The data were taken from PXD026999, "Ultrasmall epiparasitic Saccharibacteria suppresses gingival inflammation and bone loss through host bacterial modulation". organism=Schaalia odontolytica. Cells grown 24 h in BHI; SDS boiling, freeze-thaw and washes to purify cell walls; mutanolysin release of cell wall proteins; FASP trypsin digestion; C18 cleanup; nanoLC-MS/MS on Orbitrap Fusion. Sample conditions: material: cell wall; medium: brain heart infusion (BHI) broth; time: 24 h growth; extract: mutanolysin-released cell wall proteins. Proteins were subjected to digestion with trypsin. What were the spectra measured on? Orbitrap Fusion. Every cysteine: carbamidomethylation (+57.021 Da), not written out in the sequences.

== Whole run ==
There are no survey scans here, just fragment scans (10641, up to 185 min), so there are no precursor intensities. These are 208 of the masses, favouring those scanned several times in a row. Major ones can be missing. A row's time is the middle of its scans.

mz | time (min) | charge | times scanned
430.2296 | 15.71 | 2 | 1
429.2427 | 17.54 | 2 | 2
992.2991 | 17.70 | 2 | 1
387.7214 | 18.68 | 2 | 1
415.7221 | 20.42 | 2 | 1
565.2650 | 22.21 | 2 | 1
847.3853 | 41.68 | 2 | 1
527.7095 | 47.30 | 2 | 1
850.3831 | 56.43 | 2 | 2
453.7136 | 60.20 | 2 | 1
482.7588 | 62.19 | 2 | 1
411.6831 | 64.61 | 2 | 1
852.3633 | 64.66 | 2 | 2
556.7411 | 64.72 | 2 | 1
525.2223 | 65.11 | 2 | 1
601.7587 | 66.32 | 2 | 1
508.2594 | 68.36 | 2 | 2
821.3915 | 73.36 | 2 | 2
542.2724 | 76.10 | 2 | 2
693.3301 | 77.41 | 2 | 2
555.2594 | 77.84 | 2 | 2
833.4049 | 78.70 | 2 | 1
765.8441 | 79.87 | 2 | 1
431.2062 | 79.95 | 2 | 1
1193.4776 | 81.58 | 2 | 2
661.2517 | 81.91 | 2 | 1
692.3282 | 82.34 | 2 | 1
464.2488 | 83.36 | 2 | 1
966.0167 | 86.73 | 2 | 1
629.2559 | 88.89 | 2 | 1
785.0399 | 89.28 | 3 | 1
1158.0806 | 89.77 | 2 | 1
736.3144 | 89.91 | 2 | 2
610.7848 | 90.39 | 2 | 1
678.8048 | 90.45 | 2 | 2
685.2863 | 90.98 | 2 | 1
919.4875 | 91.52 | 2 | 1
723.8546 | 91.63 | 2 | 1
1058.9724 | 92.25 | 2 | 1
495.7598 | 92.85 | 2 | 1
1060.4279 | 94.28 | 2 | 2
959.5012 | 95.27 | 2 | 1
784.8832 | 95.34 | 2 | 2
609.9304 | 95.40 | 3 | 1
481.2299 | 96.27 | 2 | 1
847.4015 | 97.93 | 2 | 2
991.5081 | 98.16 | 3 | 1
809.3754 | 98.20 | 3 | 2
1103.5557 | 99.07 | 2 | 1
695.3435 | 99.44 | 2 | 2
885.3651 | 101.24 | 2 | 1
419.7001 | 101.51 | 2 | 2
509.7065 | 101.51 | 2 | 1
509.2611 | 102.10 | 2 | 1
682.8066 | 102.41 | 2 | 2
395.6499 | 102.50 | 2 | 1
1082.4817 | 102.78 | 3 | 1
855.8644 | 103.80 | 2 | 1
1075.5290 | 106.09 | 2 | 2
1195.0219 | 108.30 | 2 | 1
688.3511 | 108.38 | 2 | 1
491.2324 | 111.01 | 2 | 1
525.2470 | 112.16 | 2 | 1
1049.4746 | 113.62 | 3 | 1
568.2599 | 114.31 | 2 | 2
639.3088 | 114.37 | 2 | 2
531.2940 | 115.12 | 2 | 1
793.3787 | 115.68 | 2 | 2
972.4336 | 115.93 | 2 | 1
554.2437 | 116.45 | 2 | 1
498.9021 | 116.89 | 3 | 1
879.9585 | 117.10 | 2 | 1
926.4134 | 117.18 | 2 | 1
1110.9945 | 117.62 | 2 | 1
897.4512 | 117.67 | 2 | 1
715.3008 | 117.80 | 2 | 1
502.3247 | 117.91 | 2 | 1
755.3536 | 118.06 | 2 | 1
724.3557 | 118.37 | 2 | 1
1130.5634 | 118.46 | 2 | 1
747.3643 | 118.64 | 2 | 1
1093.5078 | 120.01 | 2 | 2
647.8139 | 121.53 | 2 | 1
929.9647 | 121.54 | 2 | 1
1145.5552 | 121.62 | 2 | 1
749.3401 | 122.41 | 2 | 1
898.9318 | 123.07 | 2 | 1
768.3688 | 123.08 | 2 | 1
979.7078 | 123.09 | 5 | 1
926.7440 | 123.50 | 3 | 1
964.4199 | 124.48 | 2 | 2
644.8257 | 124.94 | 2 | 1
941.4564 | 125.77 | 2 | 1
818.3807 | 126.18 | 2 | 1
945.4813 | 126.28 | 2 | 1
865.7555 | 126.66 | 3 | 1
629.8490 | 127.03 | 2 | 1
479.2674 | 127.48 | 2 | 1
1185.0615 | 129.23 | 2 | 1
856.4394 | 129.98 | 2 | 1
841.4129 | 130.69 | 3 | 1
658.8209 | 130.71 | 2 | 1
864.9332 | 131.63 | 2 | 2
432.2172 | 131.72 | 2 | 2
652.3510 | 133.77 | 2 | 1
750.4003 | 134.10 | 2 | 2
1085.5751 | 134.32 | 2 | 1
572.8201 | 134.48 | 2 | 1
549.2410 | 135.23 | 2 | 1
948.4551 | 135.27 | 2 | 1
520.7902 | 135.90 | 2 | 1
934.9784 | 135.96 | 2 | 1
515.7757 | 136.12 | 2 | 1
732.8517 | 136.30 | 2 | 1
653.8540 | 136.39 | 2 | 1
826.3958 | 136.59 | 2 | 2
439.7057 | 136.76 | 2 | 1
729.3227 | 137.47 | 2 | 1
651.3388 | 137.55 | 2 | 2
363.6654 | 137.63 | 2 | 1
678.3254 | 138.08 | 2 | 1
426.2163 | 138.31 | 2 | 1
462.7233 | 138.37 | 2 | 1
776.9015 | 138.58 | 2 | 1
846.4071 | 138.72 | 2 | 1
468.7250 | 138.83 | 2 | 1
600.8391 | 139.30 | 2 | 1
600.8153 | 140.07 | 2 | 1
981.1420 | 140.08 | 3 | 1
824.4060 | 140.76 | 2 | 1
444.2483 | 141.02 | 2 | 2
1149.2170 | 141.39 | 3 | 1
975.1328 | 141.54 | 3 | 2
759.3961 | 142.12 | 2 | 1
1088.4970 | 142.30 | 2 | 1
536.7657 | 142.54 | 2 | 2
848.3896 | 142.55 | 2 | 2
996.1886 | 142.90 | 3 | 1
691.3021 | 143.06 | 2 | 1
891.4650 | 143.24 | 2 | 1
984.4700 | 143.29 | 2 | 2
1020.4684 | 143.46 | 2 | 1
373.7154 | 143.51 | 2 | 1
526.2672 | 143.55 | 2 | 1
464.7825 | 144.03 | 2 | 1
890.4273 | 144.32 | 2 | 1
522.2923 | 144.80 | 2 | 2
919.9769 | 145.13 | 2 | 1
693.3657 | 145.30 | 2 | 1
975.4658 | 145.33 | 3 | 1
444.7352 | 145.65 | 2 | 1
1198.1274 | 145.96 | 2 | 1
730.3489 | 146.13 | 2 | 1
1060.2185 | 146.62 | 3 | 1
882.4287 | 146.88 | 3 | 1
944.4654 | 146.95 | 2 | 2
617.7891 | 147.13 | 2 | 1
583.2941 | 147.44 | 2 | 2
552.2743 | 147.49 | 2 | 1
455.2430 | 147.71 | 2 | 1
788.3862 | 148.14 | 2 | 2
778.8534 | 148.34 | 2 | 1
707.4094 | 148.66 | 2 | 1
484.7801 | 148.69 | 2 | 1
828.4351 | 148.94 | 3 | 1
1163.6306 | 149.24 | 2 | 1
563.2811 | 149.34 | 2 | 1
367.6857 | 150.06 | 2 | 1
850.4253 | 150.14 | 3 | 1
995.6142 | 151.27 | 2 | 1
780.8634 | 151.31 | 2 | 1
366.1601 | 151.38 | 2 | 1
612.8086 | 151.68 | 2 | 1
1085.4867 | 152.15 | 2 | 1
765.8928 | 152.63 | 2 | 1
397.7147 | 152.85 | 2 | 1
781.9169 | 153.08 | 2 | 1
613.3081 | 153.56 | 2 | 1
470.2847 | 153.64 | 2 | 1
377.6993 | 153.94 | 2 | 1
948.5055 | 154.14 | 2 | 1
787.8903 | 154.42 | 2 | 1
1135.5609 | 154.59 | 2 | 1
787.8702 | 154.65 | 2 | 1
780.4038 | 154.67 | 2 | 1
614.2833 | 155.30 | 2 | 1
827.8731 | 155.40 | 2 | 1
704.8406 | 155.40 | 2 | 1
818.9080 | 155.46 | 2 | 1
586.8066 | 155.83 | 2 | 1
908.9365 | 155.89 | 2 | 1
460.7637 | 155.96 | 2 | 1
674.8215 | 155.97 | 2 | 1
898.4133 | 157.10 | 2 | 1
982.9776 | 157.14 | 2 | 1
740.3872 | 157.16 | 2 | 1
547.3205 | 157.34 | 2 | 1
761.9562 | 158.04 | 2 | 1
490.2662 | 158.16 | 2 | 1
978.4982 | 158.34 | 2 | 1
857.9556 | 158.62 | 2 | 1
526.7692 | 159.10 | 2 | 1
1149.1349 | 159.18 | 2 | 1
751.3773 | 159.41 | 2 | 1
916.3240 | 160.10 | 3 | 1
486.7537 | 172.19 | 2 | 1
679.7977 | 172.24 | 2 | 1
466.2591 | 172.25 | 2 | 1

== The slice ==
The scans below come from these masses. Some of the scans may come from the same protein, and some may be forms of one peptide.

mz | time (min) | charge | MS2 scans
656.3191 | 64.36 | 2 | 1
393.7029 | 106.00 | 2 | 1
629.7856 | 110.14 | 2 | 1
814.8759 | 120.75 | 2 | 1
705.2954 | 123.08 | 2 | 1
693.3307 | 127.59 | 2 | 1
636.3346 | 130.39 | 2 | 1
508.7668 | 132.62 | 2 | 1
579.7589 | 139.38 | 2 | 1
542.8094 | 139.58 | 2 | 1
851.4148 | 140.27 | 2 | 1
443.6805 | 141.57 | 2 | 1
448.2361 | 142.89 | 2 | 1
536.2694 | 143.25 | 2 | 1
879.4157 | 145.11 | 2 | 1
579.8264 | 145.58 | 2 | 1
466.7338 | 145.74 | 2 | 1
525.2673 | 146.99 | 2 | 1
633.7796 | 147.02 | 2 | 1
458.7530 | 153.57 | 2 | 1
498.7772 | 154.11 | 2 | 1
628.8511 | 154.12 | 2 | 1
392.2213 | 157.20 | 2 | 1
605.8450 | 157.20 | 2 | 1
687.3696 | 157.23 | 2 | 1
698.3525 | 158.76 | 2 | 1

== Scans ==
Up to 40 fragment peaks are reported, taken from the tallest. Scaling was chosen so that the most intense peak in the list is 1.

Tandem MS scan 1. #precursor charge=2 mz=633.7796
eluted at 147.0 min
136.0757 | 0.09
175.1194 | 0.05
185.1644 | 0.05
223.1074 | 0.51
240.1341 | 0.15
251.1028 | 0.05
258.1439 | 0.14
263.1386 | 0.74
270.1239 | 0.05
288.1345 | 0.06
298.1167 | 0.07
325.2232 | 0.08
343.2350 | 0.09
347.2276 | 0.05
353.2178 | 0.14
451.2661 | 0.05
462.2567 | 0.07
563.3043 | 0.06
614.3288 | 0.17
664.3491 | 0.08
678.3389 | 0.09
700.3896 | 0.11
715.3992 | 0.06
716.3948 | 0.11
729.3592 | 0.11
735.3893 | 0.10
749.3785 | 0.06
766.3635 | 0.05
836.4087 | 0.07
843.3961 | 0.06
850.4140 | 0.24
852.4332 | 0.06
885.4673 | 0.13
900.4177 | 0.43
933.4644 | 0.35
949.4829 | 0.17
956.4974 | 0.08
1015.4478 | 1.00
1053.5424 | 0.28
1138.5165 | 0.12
Best match: SYDGNDYIYR with an M+1 precursor [firm]
Source protein: DUF4853 domain-containing protein (APY09_01980, A0A0V8RYL4)
Assigned peaks: 1015.4478 y8; 223.1074 a2; 900.4177 y7; 614.3288 y4; 729.3592 y5; 136.0757 imm Y; 843.3961 y6; 175.1194 y1; 251.1028 b2; 451.2661 y3

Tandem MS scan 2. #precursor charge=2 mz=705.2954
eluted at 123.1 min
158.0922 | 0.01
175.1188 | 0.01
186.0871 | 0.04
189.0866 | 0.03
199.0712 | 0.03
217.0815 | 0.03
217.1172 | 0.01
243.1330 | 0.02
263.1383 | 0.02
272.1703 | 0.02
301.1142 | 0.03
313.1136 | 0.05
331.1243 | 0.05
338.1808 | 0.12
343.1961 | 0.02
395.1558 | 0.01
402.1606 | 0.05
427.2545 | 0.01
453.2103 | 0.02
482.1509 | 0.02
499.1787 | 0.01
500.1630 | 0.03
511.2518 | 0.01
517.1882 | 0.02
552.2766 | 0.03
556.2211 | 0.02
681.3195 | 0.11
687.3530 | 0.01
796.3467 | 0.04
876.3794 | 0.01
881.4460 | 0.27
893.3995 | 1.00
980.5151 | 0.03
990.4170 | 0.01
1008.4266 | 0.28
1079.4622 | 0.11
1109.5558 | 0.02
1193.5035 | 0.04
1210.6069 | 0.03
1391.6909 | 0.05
Best match: DTNADPDEVDYR [firm]
Source protein: Small ribosomal subunit protein uS2 (rpsB, A0A0V8RT35)
Assigned peaks: 893.3995 y7; 1008.4266 y8; 338.1808 y2; 681.3195 y5; 1079.4622 y9; 331.1243 b3; 402.1606 b4; 313.1136 b3-H2O; 796.3467 y6; 186.0871 internal-NA; 1193.5035 y10; 217.0815 b2; 301.1142 internal-NAD; 199.0712 b2-H2O; 189.0866 a2; 500.1630 b5-NH3; 552.2766 y4; 453.2103 y3; 556.2211 internal-PDEVD; 517.1882 b5; 499.1787 b5-H2O; 158.0922 y1-NH3; 175.1188 y1; 876.3794 y7-NH3; 990.4170 y8-H2O

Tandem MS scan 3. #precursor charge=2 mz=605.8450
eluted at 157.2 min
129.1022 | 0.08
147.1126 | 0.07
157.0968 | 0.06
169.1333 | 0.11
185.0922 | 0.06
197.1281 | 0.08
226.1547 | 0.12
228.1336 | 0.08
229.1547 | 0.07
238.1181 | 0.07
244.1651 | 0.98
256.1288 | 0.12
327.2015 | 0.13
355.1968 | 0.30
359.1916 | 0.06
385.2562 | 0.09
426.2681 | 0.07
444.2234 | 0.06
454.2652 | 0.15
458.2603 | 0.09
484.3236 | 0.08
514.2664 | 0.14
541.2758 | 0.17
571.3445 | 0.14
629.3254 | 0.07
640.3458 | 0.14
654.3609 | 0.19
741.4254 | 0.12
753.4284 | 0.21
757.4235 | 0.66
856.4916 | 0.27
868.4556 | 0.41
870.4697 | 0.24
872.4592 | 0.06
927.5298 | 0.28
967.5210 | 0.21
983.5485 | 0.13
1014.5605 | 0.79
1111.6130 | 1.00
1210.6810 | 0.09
Best match: VPSAVWIVDPK [firm]
Source protein: Small ribosomal subunit protein uS2 (rpsB, A0A0V8RT35)
Assigned peaks: 1111.6130 y10; 244.1651 y2; 1014.5605 y9; 757.4235 y6; 355.1968 b4; 927.5298 y8; 856.4916 y7; 967.5210 b9; 753.4284 b7; 654.3609 internal-PSAVWI; 541.2758 internal-PSAVW; 454.2652 b5; 514.2664 internal-WIVD; 640.3458 b6; 571.3445 y5; 327.2015 a4; 226.1547 y2-H2O; 256.1288 internal-PSA; 169.1333 a2; 458.2603 y4; 1210.6810 parent; 129.1022 y1-H2O; 197.1281 b2; 426.2681 a5; 147.1126 y1; 238.1181 internal-PSA-H2O; 185.0922 internal-PS; 359.1916 y3; 444.2234 internal-SAVW; 157.0968 internal-PS-CO

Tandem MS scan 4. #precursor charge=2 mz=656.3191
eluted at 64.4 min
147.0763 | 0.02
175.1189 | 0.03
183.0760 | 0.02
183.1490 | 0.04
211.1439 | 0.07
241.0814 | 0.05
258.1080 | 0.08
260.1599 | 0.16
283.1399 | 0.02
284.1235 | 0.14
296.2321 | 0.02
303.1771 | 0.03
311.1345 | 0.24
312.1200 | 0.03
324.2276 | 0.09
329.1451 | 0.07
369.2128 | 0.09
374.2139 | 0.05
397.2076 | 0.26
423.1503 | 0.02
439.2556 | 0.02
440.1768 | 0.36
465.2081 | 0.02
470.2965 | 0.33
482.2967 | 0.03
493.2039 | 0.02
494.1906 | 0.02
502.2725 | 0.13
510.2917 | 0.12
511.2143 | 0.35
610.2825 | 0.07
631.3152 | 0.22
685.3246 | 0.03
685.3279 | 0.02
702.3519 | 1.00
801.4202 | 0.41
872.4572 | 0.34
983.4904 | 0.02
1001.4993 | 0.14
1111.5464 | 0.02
Best match: (pyro)-QAQEAVAEQAQR [firm]
Source protein: Small ribosomal subunit protein uS2 (rpsB, A0A0V8RT35)
Assigned peaks: 702.3519 y6; 801.4202 y7; 440.1768 b4; 511.2143 b5; 872.4572 y8; 311.1345 b3; 631.3152 y5; 1001.4993 y9; 502.2725 y4; 258.1080 internal-QE; 610.2825 b6; 329.1451 internal-AQE; 374.2139 y3; 303.1771 y2; 175.1189 y1; 493.2039 b5-H2O; 423.1503 b4-NH3; 1111.5464 y10-H2O; 183.0760 b2; 983.4904 y9-H2O; 685.3279 y6-NH3; 494.1906 b5-NH3; 283.1399 a3

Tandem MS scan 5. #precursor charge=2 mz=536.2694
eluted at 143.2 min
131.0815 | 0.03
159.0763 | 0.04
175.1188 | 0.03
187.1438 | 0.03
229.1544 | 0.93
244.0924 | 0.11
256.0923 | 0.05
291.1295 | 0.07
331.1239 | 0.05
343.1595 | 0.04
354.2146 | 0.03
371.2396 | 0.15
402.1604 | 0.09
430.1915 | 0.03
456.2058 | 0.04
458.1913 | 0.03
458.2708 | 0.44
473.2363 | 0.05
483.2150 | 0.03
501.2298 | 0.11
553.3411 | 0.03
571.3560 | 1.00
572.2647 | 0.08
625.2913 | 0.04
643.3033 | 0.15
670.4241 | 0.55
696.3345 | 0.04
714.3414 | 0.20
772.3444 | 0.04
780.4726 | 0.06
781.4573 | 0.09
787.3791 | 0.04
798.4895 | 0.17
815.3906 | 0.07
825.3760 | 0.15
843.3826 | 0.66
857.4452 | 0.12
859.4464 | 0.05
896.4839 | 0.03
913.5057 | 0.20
Best match: GKGEEAAAEPL [firm]
Source protein: Small ribosomal subunit protein uS2 (rpsB, A0A0V8RT35)
Assigned peaks: 229.1544 y2; 843.3826 b9; 714.3414 b8; 825.3760 b9-H2O; 643.3033 b7; 501.2298 b5; 572.2647 b6; 815.3906 a9; 473.2363 a5; 343.1595 internal-EAAA; 696.3345 b8-H2O; 625.2913 b7-H2O; 483.2150 b5-H2O

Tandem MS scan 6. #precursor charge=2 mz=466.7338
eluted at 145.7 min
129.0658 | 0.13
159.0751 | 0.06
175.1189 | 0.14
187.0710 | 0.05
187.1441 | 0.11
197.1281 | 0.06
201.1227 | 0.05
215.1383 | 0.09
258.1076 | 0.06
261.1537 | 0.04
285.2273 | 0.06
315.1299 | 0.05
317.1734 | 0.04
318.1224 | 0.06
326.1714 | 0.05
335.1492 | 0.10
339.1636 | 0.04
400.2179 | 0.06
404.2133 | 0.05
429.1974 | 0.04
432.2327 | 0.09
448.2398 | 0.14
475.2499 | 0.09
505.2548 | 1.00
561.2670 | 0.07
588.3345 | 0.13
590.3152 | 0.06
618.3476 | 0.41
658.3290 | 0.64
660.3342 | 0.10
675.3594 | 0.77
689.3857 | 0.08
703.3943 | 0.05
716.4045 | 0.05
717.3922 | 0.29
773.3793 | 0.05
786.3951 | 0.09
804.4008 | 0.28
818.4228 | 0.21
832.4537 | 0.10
Best match: GAEGIGLCR [firm]
Source protein: Pyruvate, phosphate dikinase (APY09_03995, A0A0V8RZS2)
Assigned peaks: 505.2548 y4; 675.3594 y6; 658.3290 y6-NH3; 804.4008 y7; 175.1189 y1; 129.0658 b2; 335.1492 y2; 786.3951 y7-H2O; 318.1224 y2-NH3; 159.0751 internal-EG-CO; 258.1076 b3; 315.1299 b4; 187.0710 internal-EG

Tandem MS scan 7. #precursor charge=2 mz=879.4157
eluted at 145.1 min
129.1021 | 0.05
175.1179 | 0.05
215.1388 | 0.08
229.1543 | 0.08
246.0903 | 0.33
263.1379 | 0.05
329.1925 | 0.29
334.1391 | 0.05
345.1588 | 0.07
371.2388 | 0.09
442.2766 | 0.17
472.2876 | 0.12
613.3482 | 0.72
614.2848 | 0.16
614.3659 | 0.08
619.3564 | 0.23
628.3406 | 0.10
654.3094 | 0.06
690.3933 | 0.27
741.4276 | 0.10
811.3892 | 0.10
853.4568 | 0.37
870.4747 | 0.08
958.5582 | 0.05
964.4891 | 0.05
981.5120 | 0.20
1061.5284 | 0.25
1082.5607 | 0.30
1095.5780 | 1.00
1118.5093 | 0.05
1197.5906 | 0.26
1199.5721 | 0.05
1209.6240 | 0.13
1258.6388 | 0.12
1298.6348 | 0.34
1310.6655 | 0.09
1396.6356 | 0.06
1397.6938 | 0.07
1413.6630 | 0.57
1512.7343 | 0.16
Best match: SDGTSTNPQELADIPGR [firm]
Source protein: DUF4853 domain-containing protein (APY09_01980, A0A0V8RYL4)
Assigned peaks: 1095.5780 y10; 329.1925 y3; 981.5120 y9-NH3; 442.2766 y4; 1209.6240 y11; 741.4276 y7; 628.3406 y6; 1310.6655 y12; 870.4747 y8; 1397.6938 y13; 654.3094 internal-PQELAD; 175.1179 y1

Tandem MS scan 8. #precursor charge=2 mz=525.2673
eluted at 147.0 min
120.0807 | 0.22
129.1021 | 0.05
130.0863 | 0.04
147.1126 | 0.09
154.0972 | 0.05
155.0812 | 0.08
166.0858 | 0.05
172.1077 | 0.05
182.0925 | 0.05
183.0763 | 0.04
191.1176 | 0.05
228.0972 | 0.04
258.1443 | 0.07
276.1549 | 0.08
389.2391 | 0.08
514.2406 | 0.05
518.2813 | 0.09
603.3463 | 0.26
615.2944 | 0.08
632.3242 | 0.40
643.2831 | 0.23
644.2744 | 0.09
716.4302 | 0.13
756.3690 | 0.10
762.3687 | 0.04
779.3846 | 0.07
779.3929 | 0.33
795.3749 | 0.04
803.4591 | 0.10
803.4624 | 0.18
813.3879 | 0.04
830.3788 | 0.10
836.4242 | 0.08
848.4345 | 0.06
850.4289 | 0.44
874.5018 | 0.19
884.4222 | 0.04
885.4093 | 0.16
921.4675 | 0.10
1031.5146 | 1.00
Best match: QAAFNELEK [firm]
Source protein: Pyruvate, phosphate dikinase (APY09_03995, A0A0V8RZS2)
Assigned peaks: 850.4289 y7; 632.3242 y5; 779.3929 y6; 643.2831 b6-H2O; 120.0807 imm F; 885.4093 b8-H2O; 921.4675 y8; 756.3690 b7-H2O; 147.1126 y1; 518.2813 y4; 389.2391 y3; 615.2944 y5-NH3; 276.1549 y2; 258.1443 y2-H2O; 172.1077 a2; 129.1021 y1-H2O; 182.0925 b2-H2O; 514.2406 b5-H2O; 130.0863 y1-NH3; 183.0763 b2-NH3; 762.3687 y6-NH3

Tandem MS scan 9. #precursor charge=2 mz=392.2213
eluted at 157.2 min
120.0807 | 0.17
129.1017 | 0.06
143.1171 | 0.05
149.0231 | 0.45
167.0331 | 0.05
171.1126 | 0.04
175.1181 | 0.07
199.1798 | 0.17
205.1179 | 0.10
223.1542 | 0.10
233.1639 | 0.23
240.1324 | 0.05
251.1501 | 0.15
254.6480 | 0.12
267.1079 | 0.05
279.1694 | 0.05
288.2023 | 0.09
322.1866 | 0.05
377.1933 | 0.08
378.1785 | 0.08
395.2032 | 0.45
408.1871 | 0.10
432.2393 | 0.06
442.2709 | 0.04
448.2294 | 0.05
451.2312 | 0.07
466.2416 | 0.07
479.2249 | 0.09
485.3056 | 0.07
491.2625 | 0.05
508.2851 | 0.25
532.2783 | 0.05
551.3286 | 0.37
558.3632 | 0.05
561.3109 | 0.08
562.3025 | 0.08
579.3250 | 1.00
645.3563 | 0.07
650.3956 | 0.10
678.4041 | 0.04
Best match: KEHLAVS [good]
Source protein: Small ribosomal subunit protein uS2 (rpsB, A0A0V8RT35)
Assigned peaks: 579.3250 b5; 395.2032 b3; 551.3286 a5; 508.2851 b4; 251.1501 internal-HL; 254.6480 b4(2+); 205.1179 y2; 223.1542 internal-HL-CO; 377.1933 b3-H2O; 561.3109 b5-H2O; 562.3025 b5-NH3; 378.1785 b3-NH3; 451.2312 internal-EHLA; 143.1171 internal-AV-CO; 267.1079 internal-EH; 491.2625 b4-NH3; 240.1324 b2-H2O; 322.1866 internal-HLA; 171.1126 internal-AV

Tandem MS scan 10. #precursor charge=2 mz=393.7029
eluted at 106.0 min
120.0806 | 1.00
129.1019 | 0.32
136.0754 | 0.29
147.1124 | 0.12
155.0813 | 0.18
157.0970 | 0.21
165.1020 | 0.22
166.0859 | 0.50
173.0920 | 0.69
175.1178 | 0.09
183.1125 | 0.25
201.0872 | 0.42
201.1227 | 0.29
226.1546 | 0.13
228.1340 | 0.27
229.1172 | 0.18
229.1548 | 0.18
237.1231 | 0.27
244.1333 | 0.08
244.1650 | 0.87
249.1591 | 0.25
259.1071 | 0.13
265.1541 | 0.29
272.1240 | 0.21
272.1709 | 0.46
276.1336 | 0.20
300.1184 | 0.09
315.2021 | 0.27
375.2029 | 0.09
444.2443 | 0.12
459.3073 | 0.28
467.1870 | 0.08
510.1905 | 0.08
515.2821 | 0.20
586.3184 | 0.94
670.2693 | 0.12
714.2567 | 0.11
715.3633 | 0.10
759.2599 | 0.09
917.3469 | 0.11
Best match: AEAAEAPK [firm]
Source protein: Small ribosomal subunit protein uS2 (rpsB, A0A0V8RT35)
Assigned peaks: 586.3184 y6; 244.1650 y2; 173.0920 a2; 201.0872 b2; 129.1019 y1-H2O; 315.2021 y3; 272.1240 b3; 515.2821 y5; 226.1546 y2-H2O; 444.2443 y4; 147.1124 y1; 715.3633 y7

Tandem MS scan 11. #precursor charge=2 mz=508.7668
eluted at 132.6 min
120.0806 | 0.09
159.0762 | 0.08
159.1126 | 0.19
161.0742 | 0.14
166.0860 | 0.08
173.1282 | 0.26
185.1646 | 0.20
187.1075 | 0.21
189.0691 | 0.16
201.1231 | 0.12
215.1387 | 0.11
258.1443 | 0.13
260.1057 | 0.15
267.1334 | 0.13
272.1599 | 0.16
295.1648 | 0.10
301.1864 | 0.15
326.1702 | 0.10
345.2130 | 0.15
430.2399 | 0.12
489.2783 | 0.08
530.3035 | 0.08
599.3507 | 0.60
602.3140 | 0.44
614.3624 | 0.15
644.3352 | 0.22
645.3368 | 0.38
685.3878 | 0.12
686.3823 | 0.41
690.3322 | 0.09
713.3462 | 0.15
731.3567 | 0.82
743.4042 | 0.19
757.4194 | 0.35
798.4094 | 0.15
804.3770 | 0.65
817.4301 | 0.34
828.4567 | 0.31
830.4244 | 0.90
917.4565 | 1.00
Best match: GMAASPGAAVGK [good]
Source protein: Pyruvate, phosphate dikinase (APY09_03995, A0A0V8RZS2)
Assigned peaks: 599.3507 y7; 686.3823 y8; 757.4194 y9; 828.4567 y10; 187.1075 y2-NH3; 189.0691 b2; 260.1057 b3; 161.0742 a2

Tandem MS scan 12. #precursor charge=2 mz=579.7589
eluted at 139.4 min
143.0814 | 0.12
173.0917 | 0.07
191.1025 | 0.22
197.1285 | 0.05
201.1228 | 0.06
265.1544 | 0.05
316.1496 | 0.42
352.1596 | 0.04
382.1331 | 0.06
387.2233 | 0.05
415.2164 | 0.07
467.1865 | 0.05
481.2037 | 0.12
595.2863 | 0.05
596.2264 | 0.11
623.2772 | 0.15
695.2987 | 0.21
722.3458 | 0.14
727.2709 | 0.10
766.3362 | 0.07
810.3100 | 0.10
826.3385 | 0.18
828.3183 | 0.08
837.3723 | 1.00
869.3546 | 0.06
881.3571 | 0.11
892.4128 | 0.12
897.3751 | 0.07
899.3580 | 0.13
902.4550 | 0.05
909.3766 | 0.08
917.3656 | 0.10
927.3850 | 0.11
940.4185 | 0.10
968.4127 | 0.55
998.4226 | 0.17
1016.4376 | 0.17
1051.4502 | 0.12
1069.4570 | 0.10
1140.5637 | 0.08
Best match: AAVEDHVDMTA [firm]
Source protein: Pyruvate, phosphate dikinase (APY09_03995, A0A0V8RZS2)
Assigned peaks: 837.3723 b8; 968.4127 b9; 191.1025 y2; 998.4226 y9-H2O; 1016.4376 y9; 623.2772 b6; 722.3458 b7; 899.3580 y8-H2O; 481.2037 internal-VEDH; 1051.4502 b10-H2O; 143.0814 b2; 1069.4570 b10; 917.3656 y8; 940.4185 a9; 173.0917 y2-H2O; 382.1331 internal-EDH; 595.2863 a6; 467.1865 internal-DHVD; 352.1596 internal-DHV

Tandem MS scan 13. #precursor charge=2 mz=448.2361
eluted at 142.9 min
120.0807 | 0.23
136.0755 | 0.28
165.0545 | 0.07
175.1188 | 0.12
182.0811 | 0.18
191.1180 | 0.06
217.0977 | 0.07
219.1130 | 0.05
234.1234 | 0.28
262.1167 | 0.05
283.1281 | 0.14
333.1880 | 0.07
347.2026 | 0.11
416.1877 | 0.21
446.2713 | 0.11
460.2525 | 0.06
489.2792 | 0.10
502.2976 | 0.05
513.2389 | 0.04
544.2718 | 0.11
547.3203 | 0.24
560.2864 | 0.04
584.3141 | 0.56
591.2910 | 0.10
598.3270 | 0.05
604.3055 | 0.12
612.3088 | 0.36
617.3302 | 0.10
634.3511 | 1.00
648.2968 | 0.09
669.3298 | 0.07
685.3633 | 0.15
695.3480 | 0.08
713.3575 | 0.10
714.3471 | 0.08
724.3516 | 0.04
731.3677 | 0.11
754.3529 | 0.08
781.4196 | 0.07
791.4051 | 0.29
Best match: NFSTVATR [firm]
Source protein: Small ribosomal subunit protein uS2 (rpsB, A0A0V8RT35)
Assigned peaks: 634.3511 y6; 234.1234 a2; 547.3203 y5; 120.0807 imm F; 175.1188 y1; 347.2026 y3; 446.2713 y4; 617.3302 y6-NH3; 781.4196 y7; 262.1167 b2

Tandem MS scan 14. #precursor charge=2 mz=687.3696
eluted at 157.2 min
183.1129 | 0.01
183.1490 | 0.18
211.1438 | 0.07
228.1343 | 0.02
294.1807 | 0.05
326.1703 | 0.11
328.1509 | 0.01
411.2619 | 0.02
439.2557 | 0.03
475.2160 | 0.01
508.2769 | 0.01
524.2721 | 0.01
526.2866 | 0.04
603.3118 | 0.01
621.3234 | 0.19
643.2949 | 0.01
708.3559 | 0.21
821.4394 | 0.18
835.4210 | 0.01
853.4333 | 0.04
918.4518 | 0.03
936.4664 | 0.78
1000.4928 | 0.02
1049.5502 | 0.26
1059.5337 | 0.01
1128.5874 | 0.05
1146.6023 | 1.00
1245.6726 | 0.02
Best match: AGVPIDLSPTEFK [firm]
Source protein: Two-component system response regulator (APY09_01330, A0A0V8RY97)
Assigned peaks: 1146.6023 y10; 936.4664 y8; 1049.5502 y9; 708.3559 y6; 621.3234 y5; 821.4394 y7; 183.1490 internal-PI-CO; 326.1703 internal-PID; 211.1438 internal-PI; 1128.5874 y10-H2O; 294.1807 y2; 526.2866 internal-PIDLS; 918.4518 y8-H2O; 439.2557 internal-PIDL; 1245.6726 y11; 228.1343 b3; 524.2721 y4; 603.3118 y5-H2O; 475.2160 internal-PTEF; 328.1509 internal-PTE

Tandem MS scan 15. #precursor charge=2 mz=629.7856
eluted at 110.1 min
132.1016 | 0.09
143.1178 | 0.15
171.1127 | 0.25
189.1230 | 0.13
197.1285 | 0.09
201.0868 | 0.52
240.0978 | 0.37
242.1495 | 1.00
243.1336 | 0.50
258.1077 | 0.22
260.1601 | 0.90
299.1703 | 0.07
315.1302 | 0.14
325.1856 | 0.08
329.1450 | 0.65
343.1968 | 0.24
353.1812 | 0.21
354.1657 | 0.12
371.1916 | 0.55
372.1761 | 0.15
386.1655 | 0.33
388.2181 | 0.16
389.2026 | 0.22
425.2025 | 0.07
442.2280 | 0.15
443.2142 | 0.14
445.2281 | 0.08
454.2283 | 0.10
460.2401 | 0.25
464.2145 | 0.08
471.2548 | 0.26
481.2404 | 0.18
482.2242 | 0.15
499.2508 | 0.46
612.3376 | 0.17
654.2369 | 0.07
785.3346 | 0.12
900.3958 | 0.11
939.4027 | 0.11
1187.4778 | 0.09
Best match: ETNPDDLPGMVA [fair]
Source protein: Pyruvate, phosphate dikinase (APY09_03995, A0A0V8RZS2), if the peptide is right
Assigned peaks: 171.1127 y2-H2O; 189.1230 y2; 785.3346 b7; 939.4027 b9; 654.2369 b6-H2O

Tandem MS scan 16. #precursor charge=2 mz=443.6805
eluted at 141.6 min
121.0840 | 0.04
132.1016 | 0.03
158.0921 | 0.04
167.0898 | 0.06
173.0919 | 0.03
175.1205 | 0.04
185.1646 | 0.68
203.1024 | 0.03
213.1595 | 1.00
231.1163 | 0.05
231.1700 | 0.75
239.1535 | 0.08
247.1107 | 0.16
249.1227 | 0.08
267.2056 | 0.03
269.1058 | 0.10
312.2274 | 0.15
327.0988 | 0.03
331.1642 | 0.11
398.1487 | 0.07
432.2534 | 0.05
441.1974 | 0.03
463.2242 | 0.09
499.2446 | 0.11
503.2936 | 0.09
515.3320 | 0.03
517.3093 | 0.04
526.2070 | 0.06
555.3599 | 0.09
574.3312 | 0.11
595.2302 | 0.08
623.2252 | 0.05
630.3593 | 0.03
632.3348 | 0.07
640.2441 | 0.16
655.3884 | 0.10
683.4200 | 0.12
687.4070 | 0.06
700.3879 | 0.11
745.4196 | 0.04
Best match: MHEQNPM [tentative]
Source protein: Pyruvate, phosphate dikinase (APY09_03995, A0A0V8RZS2), if the peptide is right
Assigned peaks: 640.2441 b5; 247.1107 y2; 269.1058 b2; 398.1487 b3; 526.2070 b4; 623.2252 b5-NH3

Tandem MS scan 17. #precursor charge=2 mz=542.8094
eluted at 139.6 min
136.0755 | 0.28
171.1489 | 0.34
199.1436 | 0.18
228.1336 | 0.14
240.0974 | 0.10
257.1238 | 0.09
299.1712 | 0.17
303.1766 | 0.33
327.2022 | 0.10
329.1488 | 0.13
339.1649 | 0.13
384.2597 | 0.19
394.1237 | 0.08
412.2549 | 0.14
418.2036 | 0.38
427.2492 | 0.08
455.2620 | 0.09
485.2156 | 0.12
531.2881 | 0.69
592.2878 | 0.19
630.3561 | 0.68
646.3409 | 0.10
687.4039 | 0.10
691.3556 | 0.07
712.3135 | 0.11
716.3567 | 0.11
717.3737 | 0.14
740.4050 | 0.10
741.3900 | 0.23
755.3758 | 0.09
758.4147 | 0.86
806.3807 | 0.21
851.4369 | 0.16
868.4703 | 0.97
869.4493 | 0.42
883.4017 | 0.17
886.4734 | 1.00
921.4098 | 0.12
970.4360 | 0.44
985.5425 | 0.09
Best match: VVQQVIDAGR [firm]
Source protein: GTPase Der (der, A0A2I1I2U2)
Assigned peaks: 886.4734 y8; 868.4703 y8-H2O; 758.4147 y7; 531.2881 y5; 630.3561 y6; 869.4493 y8-NH3; 418.2036 y4; 171.1489 a2; 303.1766 y3; 741.3900 y7-NH3; 199.1436 b2; 228.1336 internal-VQ; 327.2022 b3; 740.4050 y7-H2O; 985.5425 y9; 257.1238 internal-QQ; 455.2620 b4

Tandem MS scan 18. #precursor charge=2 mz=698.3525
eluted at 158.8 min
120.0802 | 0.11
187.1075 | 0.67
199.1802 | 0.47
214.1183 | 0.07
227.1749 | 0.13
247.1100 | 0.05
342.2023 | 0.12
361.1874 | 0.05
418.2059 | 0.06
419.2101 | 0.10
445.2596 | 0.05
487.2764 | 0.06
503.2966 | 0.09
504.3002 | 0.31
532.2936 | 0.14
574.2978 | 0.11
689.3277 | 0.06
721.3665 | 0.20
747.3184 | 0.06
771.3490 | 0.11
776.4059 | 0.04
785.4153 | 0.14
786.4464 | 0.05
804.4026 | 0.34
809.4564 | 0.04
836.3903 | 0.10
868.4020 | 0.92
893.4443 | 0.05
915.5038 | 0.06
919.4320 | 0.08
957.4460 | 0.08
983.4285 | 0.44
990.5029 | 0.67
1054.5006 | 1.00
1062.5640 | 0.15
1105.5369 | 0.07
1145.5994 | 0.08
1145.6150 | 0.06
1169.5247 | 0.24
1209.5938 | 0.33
Best match: LIDPPLHEFM(ox)PA [firm]
Source protein: Pyruvate, phosphate dikinase (APY09_03995, A0A0V8RZS2)
Assigned peaks: 1054.5006 y9; 187.1075 y2; 990.5029 y9-CH4SO; 199.1802 a2; 1209.5938 b10; 1169.5247 y10; 721.3665 internal-PPLHEF; 1062.5640 b9; 227.1749 b2; 342.2023 b3; 771.3490 internal-PLHEFM(ox); 574.2978 internal-PPLHE; 120.0802 imm F; 957.4460 y8; 1145.5994 b10-CH4SO; 747.3184 y6; 915.5038 b8; 786.4464 b7; 893.4443 y8-CH4SO

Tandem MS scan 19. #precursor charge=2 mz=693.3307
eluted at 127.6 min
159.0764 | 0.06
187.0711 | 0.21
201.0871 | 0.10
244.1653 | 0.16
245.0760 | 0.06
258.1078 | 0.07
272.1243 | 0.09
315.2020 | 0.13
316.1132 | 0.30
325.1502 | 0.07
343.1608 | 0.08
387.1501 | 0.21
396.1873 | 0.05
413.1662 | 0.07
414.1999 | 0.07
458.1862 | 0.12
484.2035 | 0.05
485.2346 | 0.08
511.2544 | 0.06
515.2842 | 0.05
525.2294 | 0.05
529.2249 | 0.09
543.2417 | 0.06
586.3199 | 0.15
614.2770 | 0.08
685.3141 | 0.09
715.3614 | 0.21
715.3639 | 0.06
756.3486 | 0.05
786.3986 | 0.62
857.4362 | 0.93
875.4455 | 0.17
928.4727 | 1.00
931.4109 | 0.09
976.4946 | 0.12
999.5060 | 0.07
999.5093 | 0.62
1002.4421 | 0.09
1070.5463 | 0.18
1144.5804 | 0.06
Against scan 10, this peptide measures about 599.26 Da heavier. Shared peaks include that scan's y2, y3, y5, y6 and y7.
Best match: ADEAAAAAEAAEAPK [firm]
Source protein: Small ribosomal subunit protein uS2 (rpsB, A0A0V8RT35)
Assigned peaks: 928.4727 y10; 857.4362 y9; 999.5093 y11; 786.3986 y8; 316.1132 b3; 387.1501 b4; 715.3614 y7; 187.0711 b2; 1070.5463 y12; 244.1653 y2; 586.3199 y6; 315.2020 y3; 458.1862 b5; 201.0871 internal-EA; 529.2249 b6; 272.1243 internal-EAA; 343.1608 internal-EAAA; 159.0764 a2; 245.0760 internal-DE; 515.2842 y5

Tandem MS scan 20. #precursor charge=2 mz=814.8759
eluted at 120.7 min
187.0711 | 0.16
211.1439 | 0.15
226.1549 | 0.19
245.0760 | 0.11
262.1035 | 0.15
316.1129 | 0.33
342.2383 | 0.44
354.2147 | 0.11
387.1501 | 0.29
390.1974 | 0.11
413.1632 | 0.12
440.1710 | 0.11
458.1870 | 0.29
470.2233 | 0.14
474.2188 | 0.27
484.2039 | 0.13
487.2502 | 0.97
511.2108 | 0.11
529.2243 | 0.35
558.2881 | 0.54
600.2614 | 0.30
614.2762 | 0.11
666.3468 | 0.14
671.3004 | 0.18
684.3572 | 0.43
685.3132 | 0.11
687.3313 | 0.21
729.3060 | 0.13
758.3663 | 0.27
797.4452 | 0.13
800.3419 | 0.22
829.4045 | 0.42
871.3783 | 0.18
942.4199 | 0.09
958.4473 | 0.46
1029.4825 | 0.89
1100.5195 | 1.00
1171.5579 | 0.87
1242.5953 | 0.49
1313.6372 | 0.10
Compared with scan 19, the neutral mass is about 243.09 Da heavier. Recurring here: scan 19's b2, b3, b4, b5 and b6. Moved by the same mass: that scan's y2 to 487.2502 (y4 here), y3 to 558.2881 (y5 here), y5 to 758.3663 (y7 here), y6 to 829.4045 (y8 here), y7 to 958.4473 (y9 here).
Best match: ADEAAAAAEAAEAPKQD [firm]
Source protein: Small ribosomal subunit protein uS2 (rpsB, A0A0V8RT35)
Assigned peaks: 1100.5195 y11; 487.2502 y4; 1029.4825 y10; 1171.5579 y12; 558.2881 y5; 1242.5953 y13; 958.4473 y9; 829.4045 y8; 529.2243 b6; 316.1129 b3; 600.2614 b7; 458.1870 b5; 387.1501 b4; 758.3663 y7; 800.3419 b9; 687.3313 y6; 226.1549 internal-PK; 871.3783 b10; 671.3004 b8; 187.0711 b2; 262.1035 y2; 470.2233 y4-NH3; 245.0760 y2-NH3; 511.2108 b6-H2O; 390.1974 y3; 354.2147 internal-PKQ; 1313.6372 y14; 942.4199 b11

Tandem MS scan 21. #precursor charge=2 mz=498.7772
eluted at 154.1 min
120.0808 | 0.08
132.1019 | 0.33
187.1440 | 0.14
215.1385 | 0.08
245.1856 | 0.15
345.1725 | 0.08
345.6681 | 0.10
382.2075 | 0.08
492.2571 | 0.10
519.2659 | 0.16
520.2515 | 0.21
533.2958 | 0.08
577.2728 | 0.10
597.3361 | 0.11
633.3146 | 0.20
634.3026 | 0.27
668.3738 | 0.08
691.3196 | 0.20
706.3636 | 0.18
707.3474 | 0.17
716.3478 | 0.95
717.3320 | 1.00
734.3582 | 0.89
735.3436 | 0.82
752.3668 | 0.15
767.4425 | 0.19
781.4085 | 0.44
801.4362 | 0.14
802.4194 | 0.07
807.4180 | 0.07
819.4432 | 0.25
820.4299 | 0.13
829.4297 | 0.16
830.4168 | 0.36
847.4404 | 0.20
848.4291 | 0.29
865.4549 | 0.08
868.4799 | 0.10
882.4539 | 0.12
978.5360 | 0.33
Best match: QTVAHGGTLL [firm]
Source protein: Small ribosomal subunit protein uS2 (rpsB, A0A0V8RT35)
Assigned peaks: 734.3582 b8-H2O; 735.3436 b8-NH3; 132.1019 y1; 848.4291 b9-NH3; 520.2515 b5-NH3; 847.4404 b9-H2O; 633.3146 b7-H2O; 767.4425 y8; 519.2659 b5-H2O; 245.1856 y2; 752.3668 b8; 187.1440 internal-TL-CO; 597.3361 y6; 868.4799 y9; 577.2728 b6-NH3; 668.3738 y7; 865.4549 b9; 215.1385 internal-TL; 382.2075 b4-H2O

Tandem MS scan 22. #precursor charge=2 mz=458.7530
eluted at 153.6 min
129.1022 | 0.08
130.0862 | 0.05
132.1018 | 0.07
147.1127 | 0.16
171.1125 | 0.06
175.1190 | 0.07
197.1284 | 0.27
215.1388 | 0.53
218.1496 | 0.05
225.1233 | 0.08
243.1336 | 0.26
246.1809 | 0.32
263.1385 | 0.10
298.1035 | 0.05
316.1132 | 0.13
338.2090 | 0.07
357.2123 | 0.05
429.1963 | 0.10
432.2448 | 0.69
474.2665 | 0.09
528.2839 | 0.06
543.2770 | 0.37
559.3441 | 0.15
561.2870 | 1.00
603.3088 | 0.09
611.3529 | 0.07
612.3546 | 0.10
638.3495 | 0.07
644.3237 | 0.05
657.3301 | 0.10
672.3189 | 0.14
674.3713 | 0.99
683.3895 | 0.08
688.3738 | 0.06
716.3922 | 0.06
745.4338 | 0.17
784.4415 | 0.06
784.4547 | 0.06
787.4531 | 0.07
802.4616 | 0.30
Best match: ELLEGEVK [firm]
Source protein: Small ribosomal subunit protein uS2 (rpsB, A0A0V8RT35)
Assigned peaks: 561.2870 y5; 674.3713 y6; 432.2448 y4; 215.1388 a2; 543.2770 y5-H2O; 246.1809 y2; 243.1336 b2; 147.1127 y1; 316.1132 internal-EGE; 429.1963 internal-LEGE; 225.1233 b2-H2O; 129.1022 y1-H2O; 787.4531 y7; 338.2090 b3-H2O; 130.0862 y1-NH3; 298.1035 internal-EGE-H2O; 357.2123 y3-H2O

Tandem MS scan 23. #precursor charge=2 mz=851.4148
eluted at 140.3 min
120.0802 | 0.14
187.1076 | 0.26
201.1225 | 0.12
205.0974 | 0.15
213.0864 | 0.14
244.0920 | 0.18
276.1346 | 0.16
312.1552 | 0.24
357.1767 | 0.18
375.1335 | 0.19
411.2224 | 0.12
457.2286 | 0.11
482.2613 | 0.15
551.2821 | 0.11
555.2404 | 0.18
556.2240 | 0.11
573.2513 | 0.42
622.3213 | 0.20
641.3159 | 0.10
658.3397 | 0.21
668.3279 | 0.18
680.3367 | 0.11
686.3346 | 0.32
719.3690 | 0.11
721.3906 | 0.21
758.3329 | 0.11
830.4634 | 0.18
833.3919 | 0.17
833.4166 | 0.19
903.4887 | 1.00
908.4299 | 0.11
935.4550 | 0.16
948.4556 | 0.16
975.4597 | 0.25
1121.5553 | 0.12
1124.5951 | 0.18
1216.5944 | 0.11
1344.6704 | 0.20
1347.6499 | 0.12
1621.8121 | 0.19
Best match: ADGLEAGIAAAGEDQGTR [tentative]
Source protein: Pyruvate, phosphate dikinase (APY09_03995, A0A0V8RZS2), if the peptide is right
Assigned peaks: 975.4597 y10; 357.1767 b4; 244.0920 b3; 1216.5944 y13

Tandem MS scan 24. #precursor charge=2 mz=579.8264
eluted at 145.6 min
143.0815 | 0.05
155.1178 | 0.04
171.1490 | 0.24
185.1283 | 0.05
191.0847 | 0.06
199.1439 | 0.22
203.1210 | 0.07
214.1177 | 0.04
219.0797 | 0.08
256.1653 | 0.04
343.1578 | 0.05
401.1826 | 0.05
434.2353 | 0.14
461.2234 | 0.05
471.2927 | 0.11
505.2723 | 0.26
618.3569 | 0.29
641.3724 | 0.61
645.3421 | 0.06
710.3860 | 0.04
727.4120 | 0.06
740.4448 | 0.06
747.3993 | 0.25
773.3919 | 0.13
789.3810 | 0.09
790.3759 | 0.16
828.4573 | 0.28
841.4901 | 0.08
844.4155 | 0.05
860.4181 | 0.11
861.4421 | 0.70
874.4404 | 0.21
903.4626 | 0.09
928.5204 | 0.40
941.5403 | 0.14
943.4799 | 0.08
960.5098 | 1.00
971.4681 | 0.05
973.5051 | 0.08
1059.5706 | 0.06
Best match: VVVNELAGTTR [firm]
Source protein: GTPase Der (der, A0A2I1I2U2)
Assigned peaks: 960.5098 y9; 861.4421 y8; 618.3569 y6; 505.2723 y5; 747.3993 y7; 171.1490 a2; 199.1439 b2; 434.2353 y4; 943.4799 y9-NH3; 1059.5706 y10; 185.1283 internal-LA; 844.4155 y8-NH3; 343.1578 internal-VNE; 214.1177 internal-VN

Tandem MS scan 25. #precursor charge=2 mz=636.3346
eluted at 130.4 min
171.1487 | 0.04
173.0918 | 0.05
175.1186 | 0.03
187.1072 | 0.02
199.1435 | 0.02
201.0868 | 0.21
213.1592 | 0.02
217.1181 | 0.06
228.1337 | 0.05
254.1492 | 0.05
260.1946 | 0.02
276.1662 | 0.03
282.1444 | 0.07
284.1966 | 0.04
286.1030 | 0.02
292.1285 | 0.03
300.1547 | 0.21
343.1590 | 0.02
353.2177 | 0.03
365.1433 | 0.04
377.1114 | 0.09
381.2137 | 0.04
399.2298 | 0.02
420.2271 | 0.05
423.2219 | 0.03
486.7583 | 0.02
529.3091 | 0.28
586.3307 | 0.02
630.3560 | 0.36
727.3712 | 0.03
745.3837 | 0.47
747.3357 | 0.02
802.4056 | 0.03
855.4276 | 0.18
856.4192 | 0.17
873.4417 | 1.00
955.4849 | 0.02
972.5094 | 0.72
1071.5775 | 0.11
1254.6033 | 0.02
Best match: EAVVQDTPGVTR [firm]
Source protein: GTPase Der (der, A0A2I1I2U2)
Assigned peaks: 873.4417 y8; 972.5094 y9; 745.3837 y7; 630.3560 y6; 529.3091 y5; 201.0868 b2; 300.1547 b3; 855.4276 y8-H2O; 856.4192 y8-NH3; 1071.5775 y10; 282.1444 b3-H2O; 228.1337 internal-VQ; 254.1492 internal-PGV; 173.0918 a2; 171.1487 internal-VV-CO; 381.2137 b4-H2O; 276.1662 y2; 175.1186 y1; 727.3712 y7-H2O; 955.4849 y9-NH3; 199.1435 internal-VV; 486.7583 y9(2+); 343.1590 internal-VQD

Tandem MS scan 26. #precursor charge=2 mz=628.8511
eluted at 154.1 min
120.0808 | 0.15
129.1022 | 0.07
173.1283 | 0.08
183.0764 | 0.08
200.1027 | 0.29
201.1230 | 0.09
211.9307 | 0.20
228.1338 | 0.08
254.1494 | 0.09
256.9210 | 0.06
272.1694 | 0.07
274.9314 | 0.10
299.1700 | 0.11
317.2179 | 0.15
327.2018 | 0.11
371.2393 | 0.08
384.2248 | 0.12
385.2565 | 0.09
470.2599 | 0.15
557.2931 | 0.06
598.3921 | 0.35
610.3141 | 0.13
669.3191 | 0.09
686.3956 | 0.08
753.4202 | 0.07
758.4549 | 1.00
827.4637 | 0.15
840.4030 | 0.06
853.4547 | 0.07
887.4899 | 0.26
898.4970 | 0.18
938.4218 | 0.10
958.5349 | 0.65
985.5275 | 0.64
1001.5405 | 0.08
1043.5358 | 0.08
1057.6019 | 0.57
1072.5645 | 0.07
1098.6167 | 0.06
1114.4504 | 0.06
Best match: AQVAEPYLPLR [firm]
Source protein: Uridylate kinase (pyrH, A0A0V8RTE1)
Assigned peaks: 758.4549 y6; 958.5349 y8; 1057.6019 y9; 200.1027 b2; 887.4899 y7; 299.1700 b3; 385.2565 y3; 228.1338 internal-QV; 183.0764 b2-NH3

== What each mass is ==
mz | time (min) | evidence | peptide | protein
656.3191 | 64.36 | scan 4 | (pyro)-QAQEAVAEQAQR | rpsB
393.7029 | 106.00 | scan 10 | AEAAEAPK | rpsB
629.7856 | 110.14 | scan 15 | ETNPDDLPGMVA (uncertain) | Pyruvate, phosphate dikinase (A0A0V8RZS2), if the peptide is right
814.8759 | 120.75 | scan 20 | ADEAAAAAEAAEAPKQD | rpsB
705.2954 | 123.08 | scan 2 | DTNADPDEVDYR | rpsB
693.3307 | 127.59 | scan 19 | ADEAAAAAEAAEAPK | rpsB
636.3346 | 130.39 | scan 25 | EAVVQDTPGVTR | der
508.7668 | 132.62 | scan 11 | GMAASPGAAVGK | Pyruvate, phosphate dikinase (A0A0V8RZS2)
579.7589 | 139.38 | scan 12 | AAVEDHVDMTA | Pyruvate, phosphate dikinase (A0A0V8RZS2)
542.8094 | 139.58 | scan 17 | VVQQVIDAGR | der
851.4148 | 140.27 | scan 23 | ADGLEAGIAAAGEDQGTR (uncertain) | Pyruvate, phosphate dikinase (A0A0V8RZS2), if the peptide is right
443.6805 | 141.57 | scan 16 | MHEQNPM (uncertain) | Pyruvate, phosphate dikinase (A0A0V8RZS2), if the peptide is right
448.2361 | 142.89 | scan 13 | NFSTVATR | rpsB
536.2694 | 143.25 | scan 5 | GKGEEAAAEPL | rpsB
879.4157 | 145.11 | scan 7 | SDGTSTNPQELADIPGR | DUF4853 domain-containing protein (A0A0V8RYL4)
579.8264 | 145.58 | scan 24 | VVVNELAGTTR | der
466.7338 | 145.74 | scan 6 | GAEGIGLCR | Pyruvate, phosphate dikinase (A0A0V8RZS2)
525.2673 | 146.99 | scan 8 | QAAFNELEK | Pyruvate, phosphate dikinase (A0A0V8RZS2)
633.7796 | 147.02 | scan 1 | SYDGNDYIYR with an M+1 precursor | DUF4853 domain-containing protein (A0A0V8RYL4)
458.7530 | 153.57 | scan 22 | ELLEGEVK | rpsB
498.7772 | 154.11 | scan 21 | QTVAHGGTLL | rpsB
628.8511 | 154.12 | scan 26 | AQVAEPYLPLR | pyrH
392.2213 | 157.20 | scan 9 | KEHLAVS | rpsB
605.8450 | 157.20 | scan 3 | VPSAVWIVDPK | rpsB
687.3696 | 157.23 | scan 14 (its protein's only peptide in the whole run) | AGVPIDLSPTEFK | Two-component system response regulator (A0A0V8RY97) (rests on one peptide)
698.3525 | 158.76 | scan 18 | LIDPPLHEFM(ox)PA | Pyruvate, phosphate dikinase (A0A0V8RZS2)

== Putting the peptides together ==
- Scans 1 and 7: 2 peptides of DUF4853 domain-containing protein (APY09_01980, A0A0V8RYL4). These scans cover residues 44-53 and 142-158 of its 172 residues.
- Scans 2, 3, 4, 5, 9, 10, 13, 19, 20, 21 and 22: 11 peptides of Small ribosomal subunit protein uS2 (rpsB, A0A0V8RT35). These scans cover residues 59-68, 75-86, 103-110, 158-175, 189-200, 235-245 and 251-275 of its 275 residues.
- Scans 6, 8, 11, 12 and 18: 5 peptides of Pyruvate, phosphate dikinase (APY09_03995, A0A0V8RZS2). These scans cover residues 391-402, 573-581, 608-616, 638-649 and 895-905 of its 905 residues. Scans 15, 16 and 23 may belong here too.
- Scans 17, 24 and 25: 3 peptides of GTPase Der (der, A0A2I1I2U2). These scans cover residues 106-117, 282-292 and 359-368 of its 518 residues.